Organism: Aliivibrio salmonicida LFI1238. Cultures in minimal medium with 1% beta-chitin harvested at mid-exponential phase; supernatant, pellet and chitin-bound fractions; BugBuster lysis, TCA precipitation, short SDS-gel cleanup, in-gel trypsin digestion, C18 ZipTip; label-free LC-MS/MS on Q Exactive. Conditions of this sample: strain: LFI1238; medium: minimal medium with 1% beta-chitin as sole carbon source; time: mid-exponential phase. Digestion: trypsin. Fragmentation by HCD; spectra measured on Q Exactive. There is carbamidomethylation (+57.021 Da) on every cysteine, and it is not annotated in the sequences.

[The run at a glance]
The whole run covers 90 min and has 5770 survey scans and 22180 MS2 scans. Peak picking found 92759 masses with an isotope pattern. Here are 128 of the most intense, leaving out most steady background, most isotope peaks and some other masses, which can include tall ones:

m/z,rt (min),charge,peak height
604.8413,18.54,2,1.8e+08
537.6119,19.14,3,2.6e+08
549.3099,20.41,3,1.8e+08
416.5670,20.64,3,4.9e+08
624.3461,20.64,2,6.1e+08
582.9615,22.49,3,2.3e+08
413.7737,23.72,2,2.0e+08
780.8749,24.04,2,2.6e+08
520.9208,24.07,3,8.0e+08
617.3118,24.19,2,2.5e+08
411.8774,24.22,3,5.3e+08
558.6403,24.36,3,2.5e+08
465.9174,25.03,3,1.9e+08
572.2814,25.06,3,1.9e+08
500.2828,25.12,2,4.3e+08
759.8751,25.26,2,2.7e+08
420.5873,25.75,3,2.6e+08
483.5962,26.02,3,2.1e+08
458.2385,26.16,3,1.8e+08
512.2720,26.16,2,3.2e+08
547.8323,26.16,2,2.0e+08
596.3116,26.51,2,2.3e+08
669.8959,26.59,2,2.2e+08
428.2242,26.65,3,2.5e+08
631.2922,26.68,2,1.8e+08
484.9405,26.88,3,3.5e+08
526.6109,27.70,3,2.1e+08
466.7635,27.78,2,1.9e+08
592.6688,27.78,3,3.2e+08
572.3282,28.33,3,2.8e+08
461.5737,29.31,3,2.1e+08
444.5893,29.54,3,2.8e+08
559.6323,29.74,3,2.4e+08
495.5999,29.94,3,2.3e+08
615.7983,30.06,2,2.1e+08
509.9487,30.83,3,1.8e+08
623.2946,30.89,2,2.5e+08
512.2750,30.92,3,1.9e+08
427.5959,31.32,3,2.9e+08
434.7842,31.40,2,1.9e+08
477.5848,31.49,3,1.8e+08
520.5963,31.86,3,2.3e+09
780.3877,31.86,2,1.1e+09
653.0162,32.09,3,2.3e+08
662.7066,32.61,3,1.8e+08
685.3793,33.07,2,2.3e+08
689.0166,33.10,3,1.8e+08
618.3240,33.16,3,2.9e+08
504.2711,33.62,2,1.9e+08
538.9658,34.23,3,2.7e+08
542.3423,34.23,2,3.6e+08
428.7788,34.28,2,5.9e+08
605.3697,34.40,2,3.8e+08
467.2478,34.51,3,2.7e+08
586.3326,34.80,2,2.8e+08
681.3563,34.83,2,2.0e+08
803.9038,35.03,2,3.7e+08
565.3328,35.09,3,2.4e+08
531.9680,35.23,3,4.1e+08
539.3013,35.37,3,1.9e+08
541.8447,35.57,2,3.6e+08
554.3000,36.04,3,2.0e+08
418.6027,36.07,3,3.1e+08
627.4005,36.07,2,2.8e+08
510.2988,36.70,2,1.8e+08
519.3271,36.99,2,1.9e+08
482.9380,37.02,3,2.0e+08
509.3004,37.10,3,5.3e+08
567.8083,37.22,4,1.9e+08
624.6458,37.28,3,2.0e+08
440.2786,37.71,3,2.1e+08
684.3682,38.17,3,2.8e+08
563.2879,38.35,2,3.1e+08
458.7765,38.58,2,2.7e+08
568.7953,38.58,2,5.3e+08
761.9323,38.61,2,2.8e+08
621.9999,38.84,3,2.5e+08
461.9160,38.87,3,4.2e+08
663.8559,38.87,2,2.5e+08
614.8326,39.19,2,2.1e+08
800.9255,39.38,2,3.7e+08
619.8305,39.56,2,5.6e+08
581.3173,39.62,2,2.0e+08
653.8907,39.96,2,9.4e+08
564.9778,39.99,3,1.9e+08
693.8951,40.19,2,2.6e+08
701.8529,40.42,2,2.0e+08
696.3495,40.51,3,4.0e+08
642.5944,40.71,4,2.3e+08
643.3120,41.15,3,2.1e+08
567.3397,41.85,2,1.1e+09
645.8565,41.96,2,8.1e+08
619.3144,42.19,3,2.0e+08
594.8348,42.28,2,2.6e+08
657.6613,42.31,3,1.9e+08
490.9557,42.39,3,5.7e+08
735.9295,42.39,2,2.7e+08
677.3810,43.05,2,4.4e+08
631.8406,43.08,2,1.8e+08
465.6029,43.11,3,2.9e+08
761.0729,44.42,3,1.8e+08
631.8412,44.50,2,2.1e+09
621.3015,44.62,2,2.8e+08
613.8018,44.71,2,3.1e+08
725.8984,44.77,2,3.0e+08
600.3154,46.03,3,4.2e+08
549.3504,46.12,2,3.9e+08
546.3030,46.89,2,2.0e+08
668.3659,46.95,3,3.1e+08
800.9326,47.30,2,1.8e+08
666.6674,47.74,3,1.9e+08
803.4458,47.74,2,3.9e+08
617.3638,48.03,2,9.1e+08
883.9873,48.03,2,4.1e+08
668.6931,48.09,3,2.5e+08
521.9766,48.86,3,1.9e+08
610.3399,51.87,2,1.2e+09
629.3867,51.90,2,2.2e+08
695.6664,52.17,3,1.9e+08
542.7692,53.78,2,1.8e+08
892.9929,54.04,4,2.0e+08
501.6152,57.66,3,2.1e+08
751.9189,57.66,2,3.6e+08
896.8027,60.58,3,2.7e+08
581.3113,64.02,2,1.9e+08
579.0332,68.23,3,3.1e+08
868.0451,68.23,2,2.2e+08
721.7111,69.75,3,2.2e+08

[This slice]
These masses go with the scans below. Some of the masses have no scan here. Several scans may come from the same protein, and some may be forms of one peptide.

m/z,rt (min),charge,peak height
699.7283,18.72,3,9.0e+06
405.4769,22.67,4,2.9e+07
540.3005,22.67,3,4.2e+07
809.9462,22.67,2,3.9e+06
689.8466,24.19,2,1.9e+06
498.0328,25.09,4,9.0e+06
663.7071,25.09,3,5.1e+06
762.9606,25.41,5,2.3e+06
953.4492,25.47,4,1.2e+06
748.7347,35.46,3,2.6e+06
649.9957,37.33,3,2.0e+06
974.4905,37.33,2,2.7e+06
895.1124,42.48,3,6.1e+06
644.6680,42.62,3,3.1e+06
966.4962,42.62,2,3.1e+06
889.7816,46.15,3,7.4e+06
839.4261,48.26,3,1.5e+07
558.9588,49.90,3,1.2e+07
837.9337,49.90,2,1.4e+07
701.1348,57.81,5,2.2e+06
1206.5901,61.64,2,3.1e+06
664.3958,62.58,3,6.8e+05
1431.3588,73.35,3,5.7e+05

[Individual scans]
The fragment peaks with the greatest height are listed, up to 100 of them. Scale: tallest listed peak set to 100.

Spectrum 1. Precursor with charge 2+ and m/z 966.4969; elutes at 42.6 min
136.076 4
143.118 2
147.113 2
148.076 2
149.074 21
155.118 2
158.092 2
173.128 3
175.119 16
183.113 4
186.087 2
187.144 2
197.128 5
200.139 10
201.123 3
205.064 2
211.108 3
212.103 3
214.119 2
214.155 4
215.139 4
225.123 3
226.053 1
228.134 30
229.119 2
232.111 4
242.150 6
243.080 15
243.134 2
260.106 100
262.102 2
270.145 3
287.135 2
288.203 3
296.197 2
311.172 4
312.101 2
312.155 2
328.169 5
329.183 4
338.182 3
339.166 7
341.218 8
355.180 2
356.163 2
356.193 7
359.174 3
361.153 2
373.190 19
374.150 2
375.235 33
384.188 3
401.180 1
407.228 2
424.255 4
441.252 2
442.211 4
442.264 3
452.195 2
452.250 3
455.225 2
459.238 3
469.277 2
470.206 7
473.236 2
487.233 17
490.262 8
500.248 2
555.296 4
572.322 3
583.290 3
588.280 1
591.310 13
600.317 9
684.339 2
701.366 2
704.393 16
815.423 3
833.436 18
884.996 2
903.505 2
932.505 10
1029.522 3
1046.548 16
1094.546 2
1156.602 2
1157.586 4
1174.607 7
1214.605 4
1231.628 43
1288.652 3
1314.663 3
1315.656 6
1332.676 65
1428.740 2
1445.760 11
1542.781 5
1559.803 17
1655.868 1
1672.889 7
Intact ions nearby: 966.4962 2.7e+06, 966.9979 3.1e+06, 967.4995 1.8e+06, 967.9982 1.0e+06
Possible sequences:
* MQINITGQNVELTDSLR [99%]
Peak assignments:
175.12  y_1
288.20  y_2
375.24  y_3
490.26  y_4
591.31  y_5
704.39  y_6
833.44  y_7
932.51  y_8
1046.55  y_9
1174.61  y_10
1231.63  y_11
1332.68  y_12
1445.76  y_13
1559.80  y_14
1672.89  y_15
260.11  b_2
373.19  b_3
487.23  b_4
600.32  b_5
701.37  b_6
158.09  y_1-NH3
473.24  y_4-NH3
815.42  y_7-H2O
1029.52  y_9-NH3
1156.60  y_10-H2O
1157.59  y_10-NH3
1214.61  y_11-NH3
1314.66  y_12-H2O
1315.66  y_12-NH3
1428.74  y_13-NH3
1542.78  y_14-NH3
1655.87  y_15-NH3
243.08  b_2-NH3
355.18  b_3-H2O
356.16  b_3-NH3
470.21  b_4-NH3
583.29  b_5-NH3
684.34  b_6-NH3
232.11  a_2
459.24  a_4
572.32  a_5
173.13  internal SL-CO
183.11  internal SL-H2O
186.09  internal GQ
187.14  internal IT-CO
197.13  internal IT-H2O
200.14  internal IN-CO
201.12  internal SL
211.11  internal VE-H2O
214.12  internal NV
214.16  internal QI-CO
215.14  internal IT
225.12  internal EL-H2O
228.13  internal IN
229.12  internal VE
242.15  internal QI
243.13  internal EL
287.14  internal TGQ
311.17  internal NIT-H2O
329.18  internal NIT
341.22  internal INI
356.19  internal QIN
401.18  internal TGQN
442.26  internal INIT
469.28  internal QINI

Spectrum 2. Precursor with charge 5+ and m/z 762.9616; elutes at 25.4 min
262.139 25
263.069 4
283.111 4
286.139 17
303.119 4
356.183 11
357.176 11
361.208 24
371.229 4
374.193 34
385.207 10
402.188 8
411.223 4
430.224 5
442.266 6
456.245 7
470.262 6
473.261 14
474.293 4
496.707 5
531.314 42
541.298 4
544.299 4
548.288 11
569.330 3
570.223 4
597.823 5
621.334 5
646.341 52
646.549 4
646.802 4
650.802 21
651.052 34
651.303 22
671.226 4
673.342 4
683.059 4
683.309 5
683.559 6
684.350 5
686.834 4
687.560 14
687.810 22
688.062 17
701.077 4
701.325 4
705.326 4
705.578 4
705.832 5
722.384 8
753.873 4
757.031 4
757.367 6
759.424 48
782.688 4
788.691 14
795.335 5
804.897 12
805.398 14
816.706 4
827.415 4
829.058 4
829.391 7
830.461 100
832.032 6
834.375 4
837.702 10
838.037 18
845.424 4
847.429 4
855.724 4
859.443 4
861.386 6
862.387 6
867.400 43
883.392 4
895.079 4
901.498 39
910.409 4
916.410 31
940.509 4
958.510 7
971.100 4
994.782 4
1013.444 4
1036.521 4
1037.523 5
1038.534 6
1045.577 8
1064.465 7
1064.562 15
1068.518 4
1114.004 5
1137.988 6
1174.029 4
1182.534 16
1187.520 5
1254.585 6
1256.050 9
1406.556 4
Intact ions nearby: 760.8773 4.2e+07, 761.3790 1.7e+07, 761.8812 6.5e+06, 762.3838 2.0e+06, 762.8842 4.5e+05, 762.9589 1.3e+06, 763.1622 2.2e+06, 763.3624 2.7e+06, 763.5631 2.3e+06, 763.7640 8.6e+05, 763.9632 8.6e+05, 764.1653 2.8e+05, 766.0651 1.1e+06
Possible sequences:
* VHHVAEATLHVNQGDIHAHSDSEDM[Oxidation]YAAIDGLVDK [99%]
Peak assignments:
262.14  y_2
361.21  y_3
474.29  y_4
531.31  y_5
646.34  y_6
759.42  y_7
830.46  y_8
901.50  y_9
1064.56  y_10
374.19  b_3
473.26  b_4
544.30  b_5
673.34  b_6
845.42  b_8
958.51  b_9
548.29  b_10^2
597.82  b_11^2
804.90  b_15^2
757.03  b_21^3
829.06  b_23^3
867.40  b_24^3
916.41  b_25^3
356.18  b_3-H2O
827.42  b_8-H2O
1068.52  b_20-H2O^2
263.07  internal DM[Oxidation]
286.14  internal GDI
357.18  internal AIDG
385.21  internal DGLV
757.37  b_21^3+i
805.40  b_15^2+i
829.39  b_23^3+i

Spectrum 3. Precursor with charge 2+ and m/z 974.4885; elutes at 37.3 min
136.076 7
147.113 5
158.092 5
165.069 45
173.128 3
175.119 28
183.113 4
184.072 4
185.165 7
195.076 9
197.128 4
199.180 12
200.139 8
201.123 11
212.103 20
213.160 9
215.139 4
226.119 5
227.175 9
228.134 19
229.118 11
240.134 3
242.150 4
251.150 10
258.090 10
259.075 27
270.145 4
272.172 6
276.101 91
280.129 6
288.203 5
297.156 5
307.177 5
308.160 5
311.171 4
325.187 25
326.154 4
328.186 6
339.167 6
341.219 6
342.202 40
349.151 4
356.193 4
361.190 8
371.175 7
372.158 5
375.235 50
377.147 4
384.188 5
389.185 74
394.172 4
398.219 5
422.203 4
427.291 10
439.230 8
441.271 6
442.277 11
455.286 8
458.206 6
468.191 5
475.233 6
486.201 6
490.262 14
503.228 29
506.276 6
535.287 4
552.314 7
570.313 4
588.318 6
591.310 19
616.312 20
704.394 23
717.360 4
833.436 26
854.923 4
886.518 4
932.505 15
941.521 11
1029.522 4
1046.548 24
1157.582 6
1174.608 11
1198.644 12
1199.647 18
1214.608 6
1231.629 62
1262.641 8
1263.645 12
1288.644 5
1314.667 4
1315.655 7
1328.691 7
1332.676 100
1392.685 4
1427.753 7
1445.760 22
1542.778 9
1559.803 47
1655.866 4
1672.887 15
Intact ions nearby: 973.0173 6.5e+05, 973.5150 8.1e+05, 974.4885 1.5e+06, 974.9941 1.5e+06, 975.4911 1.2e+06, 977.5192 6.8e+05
Against scan 1, the neutral mass is about 15.98 Da heavier. The peaks in common include scan 1's y_8, y_9, y_10, y_11, y_12, y_13, y_14 and y_15. Shifted by that mass: scan 1's b_4 to 503.23, b_5 to 616.31, b_6 to 717.36.
Possible sequences:
* M[Oxidation]QINITGQNVELTDSLR [90%]
Peak assignments:
175.12  y_1
288.20  y_2
375.24  y_3
490.26  y_4
591.31  y_5
704.39  y_6
833.44  y_7
932.51  y_8
1046.55  y_9
1174.61  y_10
1231.63  y_11
1332.68  y_12
1445.76  y_13
1559.80  y_14
1672.89  y_15
276.10  b_2
389.19  b_3
503.23  b_4
616.31  b_5
717.36  b_6
158.09  y_1-NH3
1029.52  y_9-NH3
1157.58  y_10-NH3
1214.61  y_11-NH3
1314.67  y_12-H2O
1315.66  y_12-NH3
1427.75  y_13-H2O
1542.78  y_14-NH3
1655.87  y_15-NH3
212.10  b_2-CH4SO
258.09  b_2-H2O
259.08  b_2-NH3
325.19  b_3-CH4SO
371.18  b_3-H2O
372.16  b_3-NH3
439.23  b_4-CH4SO
486.20  b_4-NH3
552.31  b_5-CH4SO
361.19  a_3
475.23  a_4
588.32  a_5
173.13  internal SL-CO
183.11  internal SL-H2O
197.13  internal IT-H2O
200.14  internal IN-CO
201.12  internal SL
215.14  internal IT
228.13  internal IN
229.12  internal VE
242.15  internal QI
341.22  internal INI
356.19  internal QIN
Probably co-isolated: LIDIVEPTDKTVDALM[Oxidation]R/2 at m/z 973.02, with b_2 227.18, b_3 342.20, b_4 455.29, y_4 506.28, y_11 1262.64

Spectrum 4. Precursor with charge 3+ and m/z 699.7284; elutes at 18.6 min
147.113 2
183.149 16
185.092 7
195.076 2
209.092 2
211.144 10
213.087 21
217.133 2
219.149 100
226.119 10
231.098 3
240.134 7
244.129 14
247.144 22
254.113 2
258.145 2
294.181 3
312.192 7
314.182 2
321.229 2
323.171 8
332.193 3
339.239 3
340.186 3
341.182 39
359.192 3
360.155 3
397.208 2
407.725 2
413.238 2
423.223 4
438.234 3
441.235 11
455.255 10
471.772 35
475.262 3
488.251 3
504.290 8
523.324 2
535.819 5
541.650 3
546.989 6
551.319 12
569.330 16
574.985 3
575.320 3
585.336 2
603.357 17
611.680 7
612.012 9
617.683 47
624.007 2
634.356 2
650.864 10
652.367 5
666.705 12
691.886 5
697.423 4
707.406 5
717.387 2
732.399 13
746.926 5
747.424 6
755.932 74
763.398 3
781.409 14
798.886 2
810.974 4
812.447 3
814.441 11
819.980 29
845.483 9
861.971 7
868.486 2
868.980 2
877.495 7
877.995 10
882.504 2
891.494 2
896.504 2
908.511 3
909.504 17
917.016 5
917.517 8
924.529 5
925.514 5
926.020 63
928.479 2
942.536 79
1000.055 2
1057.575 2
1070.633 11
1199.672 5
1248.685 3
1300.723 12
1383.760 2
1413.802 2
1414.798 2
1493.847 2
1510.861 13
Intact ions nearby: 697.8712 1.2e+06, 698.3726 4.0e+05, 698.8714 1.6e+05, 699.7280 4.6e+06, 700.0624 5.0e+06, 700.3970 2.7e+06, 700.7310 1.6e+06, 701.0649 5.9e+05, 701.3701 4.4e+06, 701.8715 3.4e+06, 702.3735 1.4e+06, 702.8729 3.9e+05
Possible sequences: unidentified

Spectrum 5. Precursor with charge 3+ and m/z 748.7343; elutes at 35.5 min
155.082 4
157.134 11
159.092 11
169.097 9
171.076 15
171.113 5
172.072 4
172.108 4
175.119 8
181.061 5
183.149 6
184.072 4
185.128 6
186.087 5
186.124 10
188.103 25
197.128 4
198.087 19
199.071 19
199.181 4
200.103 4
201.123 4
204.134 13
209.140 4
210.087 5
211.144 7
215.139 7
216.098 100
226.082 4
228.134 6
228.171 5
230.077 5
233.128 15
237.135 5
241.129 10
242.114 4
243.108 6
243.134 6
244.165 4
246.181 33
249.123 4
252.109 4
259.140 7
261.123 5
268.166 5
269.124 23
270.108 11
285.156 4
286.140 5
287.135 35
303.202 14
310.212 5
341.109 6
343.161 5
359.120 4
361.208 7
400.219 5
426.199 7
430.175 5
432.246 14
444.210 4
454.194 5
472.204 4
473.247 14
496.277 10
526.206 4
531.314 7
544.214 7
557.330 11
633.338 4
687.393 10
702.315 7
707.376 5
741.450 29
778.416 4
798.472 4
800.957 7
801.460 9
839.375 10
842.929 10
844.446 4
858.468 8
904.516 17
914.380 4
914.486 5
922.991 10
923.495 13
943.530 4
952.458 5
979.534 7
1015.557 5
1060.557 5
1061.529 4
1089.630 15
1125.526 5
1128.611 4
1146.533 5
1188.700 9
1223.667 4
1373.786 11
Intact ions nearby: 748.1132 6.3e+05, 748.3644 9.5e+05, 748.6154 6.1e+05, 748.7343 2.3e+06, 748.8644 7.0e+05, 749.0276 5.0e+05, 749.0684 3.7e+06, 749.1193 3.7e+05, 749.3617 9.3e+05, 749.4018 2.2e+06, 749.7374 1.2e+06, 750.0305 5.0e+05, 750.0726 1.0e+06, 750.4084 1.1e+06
Possible sequences: unidentified
Part of the spectrum fits: EYHNPGFSIPYPTLNLGHIHGGDSPNR/4 at m/z 748.12, with y_1 175.12, b_3 430.18, y_4 473.25, b_4 544.21, y_7 702.32, y_8 839.38, y_9 952.46, y_11 1146.53

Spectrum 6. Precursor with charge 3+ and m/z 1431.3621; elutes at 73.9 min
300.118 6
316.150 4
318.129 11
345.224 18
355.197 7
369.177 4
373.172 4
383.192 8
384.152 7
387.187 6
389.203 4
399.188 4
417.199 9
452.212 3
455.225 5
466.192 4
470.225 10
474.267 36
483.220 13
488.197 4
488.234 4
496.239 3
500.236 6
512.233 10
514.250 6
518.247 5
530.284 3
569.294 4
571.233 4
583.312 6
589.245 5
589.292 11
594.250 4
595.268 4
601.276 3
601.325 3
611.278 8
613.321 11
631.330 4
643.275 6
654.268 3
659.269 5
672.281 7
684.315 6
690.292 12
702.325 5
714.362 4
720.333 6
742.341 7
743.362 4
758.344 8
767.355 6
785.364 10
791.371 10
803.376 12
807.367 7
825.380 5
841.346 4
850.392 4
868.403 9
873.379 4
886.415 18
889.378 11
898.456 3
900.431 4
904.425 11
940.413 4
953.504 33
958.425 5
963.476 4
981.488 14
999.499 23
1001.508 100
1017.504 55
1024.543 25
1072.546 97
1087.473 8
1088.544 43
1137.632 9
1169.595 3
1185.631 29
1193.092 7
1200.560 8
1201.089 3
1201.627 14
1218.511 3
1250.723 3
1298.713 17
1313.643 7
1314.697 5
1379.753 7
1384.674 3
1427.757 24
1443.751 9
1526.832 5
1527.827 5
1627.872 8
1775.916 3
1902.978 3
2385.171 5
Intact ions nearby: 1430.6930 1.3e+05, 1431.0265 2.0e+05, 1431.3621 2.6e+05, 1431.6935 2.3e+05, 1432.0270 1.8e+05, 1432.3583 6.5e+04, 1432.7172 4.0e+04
Possible sequences: none found

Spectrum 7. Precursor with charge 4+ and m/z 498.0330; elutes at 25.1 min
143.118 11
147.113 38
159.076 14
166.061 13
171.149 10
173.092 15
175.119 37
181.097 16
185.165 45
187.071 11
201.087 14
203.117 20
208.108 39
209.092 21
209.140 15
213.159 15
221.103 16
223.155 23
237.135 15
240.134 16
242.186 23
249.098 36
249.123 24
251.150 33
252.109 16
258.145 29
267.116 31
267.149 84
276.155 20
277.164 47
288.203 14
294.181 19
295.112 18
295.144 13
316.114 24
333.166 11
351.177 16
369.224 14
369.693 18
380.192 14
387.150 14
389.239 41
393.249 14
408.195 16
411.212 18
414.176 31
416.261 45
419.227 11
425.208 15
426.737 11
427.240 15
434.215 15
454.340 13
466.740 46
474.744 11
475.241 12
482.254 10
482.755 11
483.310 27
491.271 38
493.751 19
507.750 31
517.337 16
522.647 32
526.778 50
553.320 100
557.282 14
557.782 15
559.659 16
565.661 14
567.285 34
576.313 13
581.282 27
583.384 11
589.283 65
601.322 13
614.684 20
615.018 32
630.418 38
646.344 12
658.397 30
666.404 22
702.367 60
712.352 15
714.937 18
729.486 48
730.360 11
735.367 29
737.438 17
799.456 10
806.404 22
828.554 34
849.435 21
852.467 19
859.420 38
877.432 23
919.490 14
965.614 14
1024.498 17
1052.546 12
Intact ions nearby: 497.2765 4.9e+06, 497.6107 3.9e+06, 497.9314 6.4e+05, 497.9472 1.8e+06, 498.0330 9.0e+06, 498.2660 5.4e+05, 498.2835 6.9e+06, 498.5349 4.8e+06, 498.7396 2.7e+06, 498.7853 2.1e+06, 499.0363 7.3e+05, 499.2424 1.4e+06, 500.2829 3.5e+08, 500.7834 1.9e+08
Possible sequences:
* FFEHIHNVHVVLKLEK [99%]
Peak assignments:
147.11  y_1
276.16  y_2
389.24  y_3
517.34  y_4
630.42  y_5
729.49  y_6
828.55  y_7
965.61  y_8
483.31  y_8^2
658.40  y_11^2
714.94  y_12^2
522.65  y_13^3
565.66  y_14^3
614.68  y_15^3
295.14  b_2
1024.50  b_8
581.28  b_9^2
258.15  y_2-H2O
267.15  a_2
351.18  internal HNV
380.19  internal EHI
414.18  internal FEH
454.34  internal VLKL
615.02  y_15^3+i
Probably co-isolated: QPLVAEDAIHQIR/3 at m/z 497.28, with y_1 175.12, y_2 288.20, y_3 416.26, y_4 553.32, y_5 666.40, y_6 737.44, y_7 852.47, y_9 1052.55

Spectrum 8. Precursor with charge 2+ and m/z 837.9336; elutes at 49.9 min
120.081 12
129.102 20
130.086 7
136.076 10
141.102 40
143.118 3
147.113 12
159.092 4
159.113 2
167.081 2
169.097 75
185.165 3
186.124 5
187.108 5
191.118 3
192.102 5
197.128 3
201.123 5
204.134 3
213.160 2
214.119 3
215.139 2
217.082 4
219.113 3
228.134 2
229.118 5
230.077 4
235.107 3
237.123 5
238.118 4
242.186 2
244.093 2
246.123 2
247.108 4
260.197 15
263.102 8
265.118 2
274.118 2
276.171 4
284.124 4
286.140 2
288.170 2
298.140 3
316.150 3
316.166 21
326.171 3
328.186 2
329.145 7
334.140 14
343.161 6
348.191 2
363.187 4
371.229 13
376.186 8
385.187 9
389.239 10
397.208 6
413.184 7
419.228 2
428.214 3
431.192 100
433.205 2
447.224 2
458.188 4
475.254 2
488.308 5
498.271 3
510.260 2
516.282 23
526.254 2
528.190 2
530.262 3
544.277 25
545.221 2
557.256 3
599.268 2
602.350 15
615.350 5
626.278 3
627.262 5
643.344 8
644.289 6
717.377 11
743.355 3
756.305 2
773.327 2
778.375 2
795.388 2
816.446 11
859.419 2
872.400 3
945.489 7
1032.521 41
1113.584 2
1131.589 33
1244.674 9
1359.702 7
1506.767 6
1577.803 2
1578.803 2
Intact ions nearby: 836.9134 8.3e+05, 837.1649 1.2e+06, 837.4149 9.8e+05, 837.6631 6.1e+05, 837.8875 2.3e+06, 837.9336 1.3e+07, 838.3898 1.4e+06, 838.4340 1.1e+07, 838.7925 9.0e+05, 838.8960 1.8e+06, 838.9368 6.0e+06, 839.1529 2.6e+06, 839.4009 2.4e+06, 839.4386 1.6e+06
Possible sequences:
* PAFDIVSEVDNVELK [99%]
Peak assignments:
147.11  y_1
260.20  y_2
389.24  y_3
488.31  y_4
602.35  y_5
717.38  y_6
816.45  y_7
945.49  y_8
1032.52  y_9
1131.59  y_10
1244.67  y_11
1359.70  y_12
1506.77  y_13
1577.80  y_14
169.10  b_2
316.17  b_3
431.19  b_4
544.28  b_5
643.34  b_6
859.42  b_8
129.10  y_1-H2O
130.09  y_1-NH3
242.19  y_2-H2O
371.23  y_3-H2O
1113.58  y_10-H2O
413.18  b_4-H2O
141.10  a_2
288.17  a_3
516.28  a_5
615.35  a_6
159.11  internal VS-CO
185.17  internal IV-CO
186.12  internal NV-CO
187.11  internal VS
191.12  internal AF-CO
201.12  internal DI-CO
213.16  internal IV
214.12  internal NV
217.08  internal SE
219.11  internal AF
229.12  internal DI
230.08  internal DN
235.11  internal FD-CO
263.10  internal FD
298.14  internal VSE-H2O
316.15  internal VSE
328.19  internal DIV
329.15  internal VDN
334.14  internal AFD
343.16  internal NVE
376.19  internal FDI
428.21  internal VDNV
447.22  internal AFDI
458.19  internal EVDN
475.25  internal FDIV
120.08  imm F
1578.80  y_14+i

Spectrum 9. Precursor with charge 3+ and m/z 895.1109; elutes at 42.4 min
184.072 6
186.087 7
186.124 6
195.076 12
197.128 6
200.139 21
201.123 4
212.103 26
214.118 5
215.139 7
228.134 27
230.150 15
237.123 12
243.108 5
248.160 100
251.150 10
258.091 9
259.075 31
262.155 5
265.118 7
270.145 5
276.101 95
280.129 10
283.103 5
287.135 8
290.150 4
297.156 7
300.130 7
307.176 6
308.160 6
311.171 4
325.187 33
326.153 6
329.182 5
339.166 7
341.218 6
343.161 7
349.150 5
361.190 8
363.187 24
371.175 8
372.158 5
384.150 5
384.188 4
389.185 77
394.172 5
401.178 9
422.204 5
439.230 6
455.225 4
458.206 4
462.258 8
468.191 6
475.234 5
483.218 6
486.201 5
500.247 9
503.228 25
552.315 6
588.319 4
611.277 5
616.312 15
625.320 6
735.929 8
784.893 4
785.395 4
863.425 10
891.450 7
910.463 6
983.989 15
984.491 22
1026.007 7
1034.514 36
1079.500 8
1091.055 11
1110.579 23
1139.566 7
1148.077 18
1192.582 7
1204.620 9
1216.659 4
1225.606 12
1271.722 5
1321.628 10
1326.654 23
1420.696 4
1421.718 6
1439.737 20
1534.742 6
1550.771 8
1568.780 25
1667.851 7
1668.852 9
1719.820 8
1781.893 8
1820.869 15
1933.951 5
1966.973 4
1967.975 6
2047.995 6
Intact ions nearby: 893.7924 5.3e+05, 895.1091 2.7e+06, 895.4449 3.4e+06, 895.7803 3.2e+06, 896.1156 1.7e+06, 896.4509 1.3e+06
Against scan 3, the neutral mass is about 735.35 Da heavier. Recurring here: scan 3's b_2, b_3, b_4 and b_5. Moved by the same mass: that scan's y_1 to 910.46 (y_7 here), y_3 to 1110.58 (y_9 here), y_4 to 1225.61 (y_10 here), y_5 to 1326.65 (y_11 here), y_6 to 1439.74 (y_12 here).
Possible sequences:
* M[Oxidation]QINITGQNVELTDSLREYVDTK [99%]
Peak assignments:
248.16  y_2
363.19  y_3
462.26  y_4
625.32  y_5
910.46  y_7
1110.58  y_9
1225.61  y_10
1326.65  y_11
1439.74  y_12
1568.78  y_13
784.89  y_13^2
1667.85  y_14
1781.89  y_15
891.45  y_15^2
1966.97  y_17
983.99  y_17^2
1034.51  y_18^2
1091.06  y_19^2
1148.08  y_20^2
1204.62  y_21^2
276.10  b_2
389.19  b_3
503.23  b_4
616.31  b_5
230.15  y_2-H2O
1421.72  y_12-H2O
1550.77  y_13-H2O
1026.01  y_18-NH3^2
1139.57  y_20-NH3^2
212.10  b_2-CH4SO
258.09  b_2-H2O
259.08  b_2-NH3
325.19  b_3-CH4SO
371.18  b_3-H2O
372.16  b_3-NH3
439.23  b_4-CH4SO
486.20  b_4-NH3
552.32  b_5-CH4SO
361.19  a_3
475.23  a_4
588.32  a_5
186.09  internal GQ
186.12  internal NV-CO
197.13  internal IT-H2O
200.14  internal IN-CO
201.12  internal SL
214.12  internal NV
215.14  internal IT
228.13  internal IN
243.11  internal QN
287.14  internal TGQ
300.13  internal GQN
311.17  internal NIT-H2O
329.18  internal NIT
341.22  internal INI
343.16  internal NVE
401.18  internal TGQN
785.40  y_13^2+i
984.49  y_17^2+i
1668.85  y_14+i
1967.98  y_17+i

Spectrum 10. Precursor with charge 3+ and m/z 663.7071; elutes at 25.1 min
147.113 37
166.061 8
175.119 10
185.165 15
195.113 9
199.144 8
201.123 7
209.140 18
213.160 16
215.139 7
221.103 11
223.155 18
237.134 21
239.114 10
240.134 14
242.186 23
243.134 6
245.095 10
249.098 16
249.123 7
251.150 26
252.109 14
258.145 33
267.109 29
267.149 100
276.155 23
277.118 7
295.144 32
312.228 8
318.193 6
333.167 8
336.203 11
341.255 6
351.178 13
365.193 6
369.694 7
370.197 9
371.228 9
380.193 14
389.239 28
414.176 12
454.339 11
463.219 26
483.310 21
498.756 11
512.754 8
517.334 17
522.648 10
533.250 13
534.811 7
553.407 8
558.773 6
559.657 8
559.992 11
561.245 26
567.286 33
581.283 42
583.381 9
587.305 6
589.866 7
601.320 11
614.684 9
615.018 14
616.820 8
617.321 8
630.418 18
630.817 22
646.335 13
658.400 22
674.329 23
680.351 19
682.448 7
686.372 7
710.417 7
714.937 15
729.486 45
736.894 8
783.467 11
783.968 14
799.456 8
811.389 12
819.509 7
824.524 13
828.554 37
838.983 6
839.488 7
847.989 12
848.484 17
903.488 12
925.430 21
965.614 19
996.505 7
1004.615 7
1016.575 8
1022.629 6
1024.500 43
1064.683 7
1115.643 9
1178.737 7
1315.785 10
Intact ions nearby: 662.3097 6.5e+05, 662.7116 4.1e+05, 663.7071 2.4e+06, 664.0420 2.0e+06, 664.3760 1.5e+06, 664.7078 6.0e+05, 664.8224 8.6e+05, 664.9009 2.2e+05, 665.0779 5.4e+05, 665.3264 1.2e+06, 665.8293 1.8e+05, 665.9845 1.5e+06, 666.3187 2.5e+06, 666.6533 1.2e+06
Same neutral mass as scan 7, at another charge and at about the same time. Shared peaks include scan 7's y_6, y_7, y_8, y_8^2, y_11^2, y_12^2, y_13^3 and y_15^3.
Possible sequences:
* FFEHIHNVHVVLKLEK [99%]
Peak assignments:
147.11  y_1
276.16  y_2
389.24  y_3
517.33  y_4
630.42  y_5
729.49  y_6
828.55  y_7
965.61  y_8
483.31  y_8^2
1064.68  y_9
589.87  y_10^2
1315.79  y_11
658.40  y_11^2
714.94  y_12^2
783.47  y_13^2
522.65  y_13^3
847.99  y_14^2
614.68  y_15^3
295.14  b_2
561.25  b_4
674.33  b_5
811.39  b_6
925.43  b_7
463.22  b_7^2
1024.50  b_8
512.75  b_8^2
581.28  b_9^2
630.82  b_10^2
680.35  b_11^2
736.89  b_12^2
258.15  y_2-H2O
371.23  y_3-H2O
838.98  y_14-H2O^2
848.48  b_14-H2O^2
267.15  a_2
533.25  a_4
646.34  a_5
996.51  a_8
185.17  internal VL-CO
199.14  internal VV
209.14  internal VH-CO
213.16  internal VL
215.14  internal LE-CO
223.16  internal HI-CO
237.13  internal VH
239.11  internal EH-CO
242.19  internal LK
243.13  internal LE
249.10  internal EH-H2O
249.12  internal FE-CO
251.15  internal HI
252.11  internal HN
267.11  internal EH
277.12  internal FE
312.23  internal VVL
336.20  internal VHV
341.26  internal VLK
351.18  internal HNV
365.19  internal IHN
380.19  internal EHI
414.18  internal FEH
454.34  internal VLKL
615.02  y_15^3+i
783.97  y_13^2+i
839.49  y_14-H2O^2+i

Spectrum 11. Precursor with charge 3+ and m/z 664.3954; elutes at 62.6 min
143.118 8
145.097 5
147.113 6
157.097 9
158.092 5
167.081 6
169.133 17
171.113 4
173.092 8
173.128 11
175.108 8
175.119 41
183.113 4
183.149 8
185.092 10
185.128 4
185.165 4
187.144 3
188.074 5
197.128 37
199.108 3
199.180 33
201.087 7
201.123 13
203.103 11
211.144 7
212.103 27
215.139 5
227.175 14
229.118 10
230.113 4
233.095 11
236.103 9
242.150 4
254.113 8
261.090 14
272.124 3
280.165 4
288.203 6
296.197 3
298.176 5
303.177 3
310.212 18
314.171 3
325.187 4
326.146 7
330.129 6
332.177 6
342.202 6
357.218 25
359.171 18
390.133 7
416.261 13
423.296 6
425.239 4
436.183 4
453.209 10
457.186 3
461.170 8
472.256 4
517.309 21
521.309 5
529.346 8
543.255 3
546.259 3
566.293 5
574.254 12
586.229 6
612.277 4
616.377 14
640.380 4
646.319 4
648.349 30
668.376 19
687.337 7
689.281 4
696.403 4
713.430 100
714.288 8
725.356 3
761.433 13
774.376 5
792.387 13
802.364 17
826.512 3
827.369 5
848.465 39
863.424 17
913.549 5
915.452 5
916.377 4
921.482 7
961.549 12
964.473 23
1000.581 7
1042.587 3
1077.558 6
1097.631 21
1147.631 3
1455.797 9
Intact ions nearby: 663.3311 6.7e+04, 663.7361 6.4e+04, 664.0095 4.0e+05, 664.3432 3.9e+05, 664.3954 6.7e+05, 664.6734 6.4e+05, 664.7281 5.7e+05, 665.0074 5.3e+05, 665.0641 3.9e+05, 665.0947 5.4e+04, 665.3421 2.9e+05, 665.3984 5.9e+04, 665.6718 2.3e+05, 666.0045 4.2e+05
Possible sequences:
* IIPVIPNFPSSIPSILQR [99%]
Peak assignments:
175.12  y_1
303.18  y_2
416.26  y_3
529.35  y_4
616.38  y_5
713.43  y_6
357.22  y_6^2
826.51  y_7
913.55  y_8
1000.58  y_9
1097.63  y_10
1455.80  y_13
227.18  b_2
423.30  b_4
158.09  y_1-NH3
696.40  y_6-NH3
199.18  a_2
254.11  internal PSS-H2O
272.12  internal PSS
280.17  internal SIP-H2O
298.18  internal SIP
310.21  internal IPV
325.19  internal IPN
359.17  internal PNF
472.26  internal IPNF
521.31  internal PVIPN
543.26  internal PNFPS
668.38  internal PVIPNF

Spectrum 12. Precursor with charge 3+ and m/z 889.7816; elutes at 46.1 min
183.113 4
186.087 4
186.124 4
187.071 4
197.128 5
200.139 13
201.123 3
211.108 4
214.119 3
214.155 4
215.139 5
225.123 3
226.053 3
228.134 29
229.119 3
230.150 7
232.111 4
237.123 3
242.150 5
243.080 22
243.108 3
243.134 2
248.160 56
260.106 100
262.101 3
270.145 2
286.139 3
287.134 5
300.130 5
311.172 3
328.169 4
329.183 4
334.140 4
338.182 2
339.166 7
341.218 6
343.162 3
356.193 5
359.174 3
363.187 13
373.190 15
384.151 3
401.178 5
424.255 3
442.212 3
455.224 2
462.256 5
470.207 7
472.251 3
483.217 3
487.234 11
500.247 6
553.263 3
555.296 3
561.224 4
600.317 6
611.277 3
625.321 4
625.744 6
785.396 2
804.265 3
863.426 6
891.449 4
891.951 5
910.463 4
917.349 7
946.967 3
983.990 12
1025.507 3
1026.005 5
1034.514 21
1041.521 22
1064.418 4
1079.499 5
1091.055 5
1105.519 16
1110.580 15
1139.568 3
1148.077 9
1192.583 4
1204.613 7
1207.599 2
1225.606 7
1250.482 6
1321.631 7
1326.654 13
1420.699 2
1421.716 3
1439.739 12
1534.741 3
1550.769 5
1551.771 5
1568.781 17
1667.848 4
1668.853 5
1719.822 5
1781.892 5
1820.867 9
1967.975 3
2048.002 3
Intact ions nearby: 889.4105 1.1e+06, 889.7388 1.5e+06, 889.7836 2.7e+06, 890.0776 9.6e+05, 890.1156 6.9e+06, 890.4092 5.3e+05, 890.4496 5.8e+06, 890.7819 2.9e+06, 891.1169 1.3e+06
Compared with scan 9, the neutral mass is about 15.99 Da lighter. Shared peaks include scan 9's y_14, y_15, y_15^2, y_17^2, y_18^2, y_19^2, y_20^2 and y_21^2. Shifted by that mass: that scan's b_2 to 260.11, b_3 to 373.19, b_4 to 487.23, b_5 to 600.32.
Possible sequences:
* MQINITGQNVELTDSLREYVDTK [99%]
Peak assignments:
248.16  y_2
363.19  y_3
462.26  y_4
625.32  y_5
910.46  y_7
1110.58  y_9
1225.61  y_10
1326.65  y_11
1439.74  y_12
1568.78  y_13
1667.85  y_14
1781.89  y_15
891.45  y_15^2
983.99  y_17^2
1034.51  y_18^2
1091.06  y_19^2
1148.08  y_20^2
1204.61  y_21^2
260.11  b_2
373.19  b_3
487.23  b_4
600.32  b_5
230.15  y_2-H2O
1207.60  y_10-H2O
1421.72  y_12-H2O
1550.77  y_13-H2O
946.97  y_16-NH3^2
1025.51  y_18-H2O^2
1026.01  y_18-NH3^2
1139.57  y_20-NH3^2
243.08  b_2-NH3
470.21  b_4-NH3
232.11  a_2
183.11  internal SL-H2O
186.09  internal GQ
186.12  internal NV-CO
197.13  internal IT-H2O
200.14  internal IN-CO
201.12  internal SL
211.11  internal VE-H2O
214.12  internal NV
214.16  internal QI-CO
215.14  internal IT
225.12  internal EL-H2O
228.13  internal IN
229.12  internal VE
242.15  internal QI
243.11  internal QN
243.13  internal EL
287.13  internal TGQ
300.13  internal GQN
311.17  internal NIT-H2O
329.18  internal NIT
341.22  internal INI
343.16  internal NVE
356.19  internal QIN
401.18  internal TGQN
472.25  internal DSLR
891.95  y_15^2+i
1551.77  y_13-H2O+i
1668.85  y_14+i

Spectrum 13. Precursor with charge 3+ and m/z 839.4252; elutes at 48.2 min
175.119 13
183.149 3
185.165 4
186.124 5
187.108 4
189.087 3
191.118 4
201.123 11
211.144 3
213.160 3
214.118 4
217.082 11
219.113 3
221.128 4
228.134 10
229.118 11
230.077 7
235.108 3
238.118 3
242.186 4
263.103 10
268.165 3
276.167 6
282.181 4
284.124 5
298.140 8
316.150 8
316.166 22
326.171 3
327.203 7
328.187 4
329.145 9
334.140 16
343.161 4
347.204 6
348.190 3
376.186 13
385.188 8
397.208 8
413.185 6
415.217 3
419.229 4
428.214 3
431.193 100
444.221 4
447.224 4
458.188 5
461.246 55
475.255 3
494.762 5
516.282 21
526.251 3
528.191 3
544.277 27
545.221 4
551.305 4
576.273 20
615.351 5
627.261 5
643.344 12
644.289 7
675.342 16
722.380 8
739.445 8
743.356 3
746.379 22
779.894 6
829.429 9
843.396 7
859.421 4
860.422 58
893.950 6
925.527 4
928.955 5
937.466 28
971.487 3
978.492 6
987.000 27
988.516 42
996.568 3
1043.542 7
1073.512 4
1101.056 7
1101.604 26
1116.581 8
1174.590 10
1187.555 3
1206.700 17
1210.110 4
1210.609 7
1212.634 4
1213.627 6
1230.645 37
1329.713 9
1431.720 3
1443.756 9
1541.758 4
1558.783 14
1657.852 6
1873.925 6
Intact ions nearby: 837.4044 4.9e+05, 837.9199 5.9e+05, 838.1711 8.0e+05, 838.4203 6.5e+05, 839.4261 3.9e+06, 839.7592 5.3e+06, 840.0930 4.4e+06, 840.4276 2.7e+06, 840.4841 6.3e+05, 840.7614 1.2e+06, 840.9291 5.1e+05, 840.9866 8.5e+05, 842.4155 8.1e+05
Relative to scan 8, this peptide measures about 841.40 Da heavier. The peaks in common include scan 8's b_3, b_4, b_5, b_6 and b_8. Moved by the same mass: scan 8's y_1 to 988.52 (y_9 here), y_2 to 1101.60 (y_10 here), y_3 to 1230.65 (y_11 here), y_4 to 1329.71 (y_12 here), y_5 to 1443.76 (y_13 here).
Possible sequences:
* PAFDIVSEVDNVELKNAVDNATR [99%]
Peak assignments:
175.12  y_1
276.17  y_2
347.20  y_3
461.25  y_4
576.27  y_5
675.34  y_6
746.38  y_7
860.42  y_8
988.52  y_9
494.76  y_9^2
1101.60  y_10
551.31  y_10^2
1230.65  y_11
1329.71  y_12
1443.76  y_13
722.38  y_13^2
1558.78  y_14
779.89  y_14^2
1657.85  y_15
829.43  y_15^2
893.95  y_16^2
1873.93  y_17
937.47  y_17^2
987.00  y_18^2
1043.54  y_19^2
1101.06  y_20^2
1174.59  y_21^2
1210.11  y_22^2
316.17  b_3
431.19  b_4
544.28  b_5
643.34  b_6
859.42  b_8
1073.51  b_10
1187.56  b_11
444.22  y_4-NH3
843.40  y_8-NH3
971.49  y_9-NH3
1212.63  y_11-H2O
1213.63  y_11-NH3
1541.76  y_14-NH3
928.96  y_17-NH3^2
978.49  y_18-NH3^2
413.19  b_4-H2O
516.28  a_5
615.35  a_6
185.17  internal IV-CO
186.12  internal NV-CO
187.11  internal VS
189.09  internal SE-CO
191.12  internal AF-CO
201.12  internal DI-CO
213.16  internal IV
214.12  internal NV
217.08  internal SE
219.11  internal AF
229.12  internal DI
230.08  internal DN
235.11  internal FD-CO
242.19  internal LK
263.10  internal FD
298.14  internal VSE-H2O
316.15  internal VSE
328.19  internal DIV
329.15  internal VDN
334.14  internal AFD
343.16  internal NVE
376.19  internal FDI
415.22  internal DIVS
428.21  internal VDNV
447.22  internal AFDI
458.19  internal EVDN
475.26  internal FDIV
1210.61  y_22^2+i

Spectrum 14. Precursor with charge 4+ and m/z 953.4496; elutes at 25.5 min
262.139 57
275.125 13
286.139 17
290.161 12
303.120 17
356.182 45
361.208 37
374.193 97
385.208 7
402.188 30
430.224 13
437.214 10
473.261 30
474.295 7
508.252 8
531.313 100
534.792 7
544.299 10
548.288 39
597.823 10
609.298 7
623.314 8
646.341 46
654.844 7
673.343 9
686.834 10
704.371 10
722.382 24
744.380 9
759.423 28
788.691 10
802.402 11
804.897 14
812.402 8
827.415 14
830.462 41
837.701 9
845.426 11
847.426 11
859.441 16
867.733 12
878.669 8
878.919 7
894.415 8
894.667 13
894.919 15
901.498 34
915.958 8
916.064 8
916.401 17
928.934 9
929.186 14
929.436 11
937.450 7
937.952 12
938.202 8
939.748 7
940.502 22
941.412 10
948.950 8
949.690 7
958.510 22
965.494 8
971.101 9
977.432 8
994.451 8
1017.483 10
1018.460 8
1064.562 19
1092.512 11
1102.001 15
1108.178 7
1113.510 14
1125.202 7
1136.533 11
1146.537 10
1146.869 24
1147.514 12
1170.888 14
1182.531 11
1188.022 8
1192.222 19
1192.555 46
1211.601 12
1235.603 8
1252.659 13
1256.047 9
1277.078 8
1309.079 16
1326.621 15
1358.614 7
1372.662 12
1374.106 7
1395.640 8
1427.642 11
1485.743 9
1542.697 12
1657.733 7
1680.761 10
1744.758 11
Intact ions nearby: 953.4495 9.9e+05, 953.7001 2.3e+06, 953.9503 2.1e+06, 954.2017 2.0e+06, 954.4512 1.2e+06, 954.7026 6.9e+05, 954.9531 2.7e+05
The same neutral mass as scan 2, at another charge and at about the same time. The peaks in common include that scan's y_3, y_4, y_5, y_6, y_7, y_8, y_9 and y_10.
Possible sequences:
* VHHVAEATLHVNQGDIHAHSDSEDM[Oxidation]YAAIDGLVDK [99%]
Peak assignments:
262.14  y_2
361.21  y_3
474.30  y_4
531.31  y_5
646.34  y_6
759.42  y_7
830.46  y_8
901.50  y_9
1064.56  y_10
1211.60  y_11
1326.62  y_12
1542.70  y_14
1657.73  y_15
1744.76  y_16
941.41  y_17^2
1102.00  y_20^2
1188.02  y_22^2
1309.08  y_24^2
1358.61  y_25^2
1113.51  y_31^3
1146.54  y_32^3
1192.22  y_33^3
894.42  y_33^4
374.19  b_3
473.26  b_4
544.30  b_5
673.34  b_6
744.38  b_7
845.43  b_8
958.51  b_9
548.29  b_10^2
597.82  b_11^2
654.84  b_12^2
804.90  b_15^2
965.49  b_18^2
1374.11  b_25^2
994.45  b_27^3
1680.76  y_16-CH4SO
1277.08  y_24-CH4SO^2
356.18  b_3-H2O
827.42  b_8-H2O
940.50  b_9-H2O
937.45  prec-CH4SO^4
948.95  prec-H2O^4
275.13  internal HH
286.14  internal GDI
385.21  internal DGLV
437.21  internal HVAE
894.67  y_33^4+i
894.92  y_33^4+2i
1146.87  y_32^3+i
1192.56  y_33^3+i

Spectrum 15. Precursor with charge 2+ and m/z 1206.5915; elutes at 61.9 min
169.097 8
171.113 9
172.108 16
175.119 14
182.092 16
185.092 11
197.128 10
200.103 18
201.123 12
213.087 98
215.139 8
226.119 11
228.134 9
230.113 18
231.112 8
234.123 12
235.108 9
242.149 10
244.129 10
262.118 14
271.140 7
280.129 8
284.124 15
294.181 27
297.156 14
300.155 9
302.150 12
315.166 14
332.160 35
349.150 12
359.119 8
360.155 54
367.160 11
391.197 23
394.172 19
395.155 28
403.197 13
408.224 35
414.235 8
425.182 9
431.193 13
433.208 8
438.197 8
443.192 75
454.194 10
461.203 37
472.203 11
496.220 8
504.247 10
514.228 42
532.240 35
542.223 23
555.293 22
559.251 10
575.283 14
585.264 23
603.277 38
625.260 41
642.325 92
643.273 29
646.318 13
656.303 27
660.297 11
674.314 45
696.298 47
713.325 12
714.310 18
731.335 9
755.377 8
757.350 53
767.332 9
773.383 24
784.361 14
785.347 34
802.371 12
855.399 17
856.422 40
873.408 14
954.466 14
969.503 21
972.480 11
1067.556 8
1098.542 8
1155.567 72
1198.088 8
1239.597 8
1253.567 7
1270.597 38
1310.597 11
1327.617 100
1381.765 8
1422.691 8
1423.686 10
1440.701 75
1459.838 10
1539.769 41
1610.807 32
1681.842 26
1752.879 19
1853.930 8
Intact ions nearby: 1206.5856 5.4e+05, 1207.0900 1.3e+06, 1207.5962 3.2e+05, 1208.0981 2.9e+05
Possible sequences: unassigned

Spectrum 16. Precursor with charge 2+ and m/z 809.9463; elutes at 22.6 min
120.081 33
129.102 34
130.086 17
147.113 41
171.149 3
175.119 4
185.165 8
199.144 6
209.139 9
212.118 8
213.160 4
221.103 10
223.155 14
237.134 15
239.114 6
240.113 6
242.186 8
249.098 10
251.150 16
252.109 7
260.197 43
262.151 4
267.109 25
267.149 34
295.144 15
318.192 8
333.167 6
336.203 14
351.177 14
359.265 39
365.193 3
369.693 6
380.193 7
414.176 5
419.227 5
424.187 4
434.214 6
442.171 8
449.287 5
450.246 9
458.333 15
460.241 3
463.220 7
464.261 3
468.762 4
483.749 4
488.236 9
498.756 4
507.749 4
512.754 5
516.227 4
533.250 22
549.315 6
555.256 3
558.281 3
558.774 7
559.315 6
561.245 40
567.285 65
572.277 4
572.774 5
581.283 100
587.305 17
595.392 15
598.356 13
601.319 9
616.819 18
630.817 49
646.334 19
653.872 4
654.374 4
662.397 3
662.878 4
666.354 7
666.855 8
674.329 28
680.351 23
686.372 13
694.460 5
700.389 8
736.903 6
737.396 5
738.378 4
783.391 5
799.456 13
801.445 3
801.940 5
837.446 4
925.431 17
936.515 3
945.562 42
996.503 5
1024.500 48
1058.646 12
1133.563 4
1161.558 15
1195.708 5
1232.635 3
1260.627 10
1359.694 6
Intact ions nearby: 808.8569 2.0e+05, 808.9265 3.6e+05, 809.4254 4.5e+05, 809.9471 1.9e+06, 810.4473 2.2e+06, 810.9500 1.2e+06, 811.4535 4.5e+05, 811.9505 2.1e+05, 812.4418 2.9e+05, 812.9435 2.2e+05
Relative to scan 10, this peptide measures about 370.22 Da lighter. The peaks in common include scan 10's b_7, b_7^2, b_8, b_8^2, b_9^2, b_10^2, b_11^2 and y_1. Moved by the same mass: that scan's y_5 to 260.20 (y_2 here), y_6 to 359.27 (y_3 here), y_7 to 458.33 (y_4 here), y_8 to 595.39 (y_5 here), y_9 to 694.46 (y_6 here).
Possible sequences:
* FFEHIHNVHVVLK [99%]
Peak assignments:
147.11  y_1
260.20  y_2
359.27  y_3
458.33  y_4
595.39  y_5
694.46  y_6
945.56  y_8
1058.65  y_9
1195.71  y_10
598.36  y_10^2
662.88  y_11^2
295.14  b_2
424.19  b_3
561.25  b_4
674.33  b_5
925.43  b_7
463.22  b_7^2
1024.50  b_8
512.75  b_8^2
1161.56  b_9
581.28  b_9^2
1260.63  b_10
630.82  b_10^2
1359.69  b_11
680.35  b_11^2
129.10  y_1-H2O
130.09  y_1-NH3
242.19  y_2-H2O
653.87  y_11-H2O^2
572.28  b_9-H2O^2
572.77  b_9-NH3^2
267.15  a_2
533.25  a_4
646.33  a_5
996.50  a_8
1133.56  a_9
1232.64  a_10
171.15  internal VV-CO
185.17  internal VL-CO
199.14  internal VV
209.14  internal VH-CO
213.16  internal VL
223.16  internal HI-CO
237.13  internal VH
239.11  internal EH-CO
249.10  internal EH-H2O
251.15  internal HI
252.11  internal HN
267.11  internal EH
336.20  internal VHV
351.18  internal HNV
365.19  internal IHN
380.19  internal EHI
414.18  internal FEH
449.29  internal HVVL
450.25  internal NVHV
464.26  internal IHNV
488.24  internal HNVH
120.08  imm F
654.37  y_11-H2O^2+i

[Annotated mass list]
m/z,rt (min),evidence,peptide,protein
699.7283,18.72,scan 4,unlabelled,-
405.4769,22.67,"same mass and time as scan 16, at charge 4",FFEHIHNVHVVLK,Ribosome hibernation promoting factor (B6EMA1)
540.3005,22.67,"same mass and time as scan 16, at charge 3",FFEHIHNVHVVLK,Ribosome hibernation promoting factor (B6EMA1)
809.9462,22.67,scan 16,FFEHIHNVHVVLK,Ribosome hibernation promoting factor (B6EMA1)
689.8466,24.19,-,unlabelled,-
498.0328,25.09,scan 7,FFEHIHNVHVVLKLEK,Ribosome hibernation promoting factor (B6EMA1)
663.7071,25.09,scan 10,FFEHIHNVHVVLKLEK,Ribosome hibernation promoting factor (B6EMA1)
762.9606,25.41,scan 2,VHHVAEATLHVNQGDIHAHSDSEDM[Oxidation]YAAIDGLVDK,Ribosome hibernation promoting factor (B6EMA1)
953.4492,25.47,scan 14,VHHVAEATLHVNQGDIHAHSDSEDM[Oxidation]YAAIDGLVDK,Ribosome hibernation promoting factor (B6EMA1)
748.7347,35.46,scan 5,unlabelled,-
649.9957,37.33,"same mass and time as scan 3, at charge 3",M[Oxidation]QINITGQNVELTDSLR,Ribosome hibernation promoting factor (B6EMA1)
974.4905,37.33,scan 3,M[Oxidation]QINITGQNVELTDSLR,Ribosome hibernation promoting factor (B6EMA1)
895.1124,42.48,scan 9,M[Oxidation]QINITGQNVELTDSLREYVDTK,Ribosome hibernation promoting factor (B6EMA1)
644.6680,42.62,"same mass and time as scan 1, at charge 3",MQINITGQNVELTDSLR,Ribosome hibernation promoting factor (B6EMA1)
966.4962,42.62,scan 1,MQINITGQNVELTDSLR,Ribosome hibernation promoting factor (B6EMA1)
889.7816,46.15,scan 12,MQINITGQNVELTDSLREYVDTK,Ribosome hibernation promoting factor (B6EMA1)
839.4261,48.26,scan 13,PAFDIVSEVDNVELKNAVDNATR,VSAL_I1728
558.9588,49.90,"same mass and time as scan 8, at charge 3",PAFDIVSEVDNVELK,VSAL_I1728
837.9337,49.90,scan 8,PAFDIVSEVDNVELK,VSAL_I1728
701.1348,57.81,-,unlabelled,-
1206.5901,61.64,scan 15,unlabelled,-
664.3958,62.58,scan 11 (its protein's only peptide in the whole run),IIPVIPNFPSSIPSILQR,recJ (rests on one peptide)
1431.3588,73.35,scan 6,unlabelled,-

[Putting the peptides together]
- Scans 1, 2, 3, 7, 9, 10, 12, 14 and 16: 5 peptides of Ribosome hibernation promoting factor (VSAL_I0497, B6EMA1). These scans cover residues 1-23 and 30-80 of its 95 residues.
- Scans 8 and 13: 2 peptides of Nucleotide-binding protein VSAL_I1728 (VSAL_I1728, B6EN03). These scans cover residues 2-24 of its 160 residues.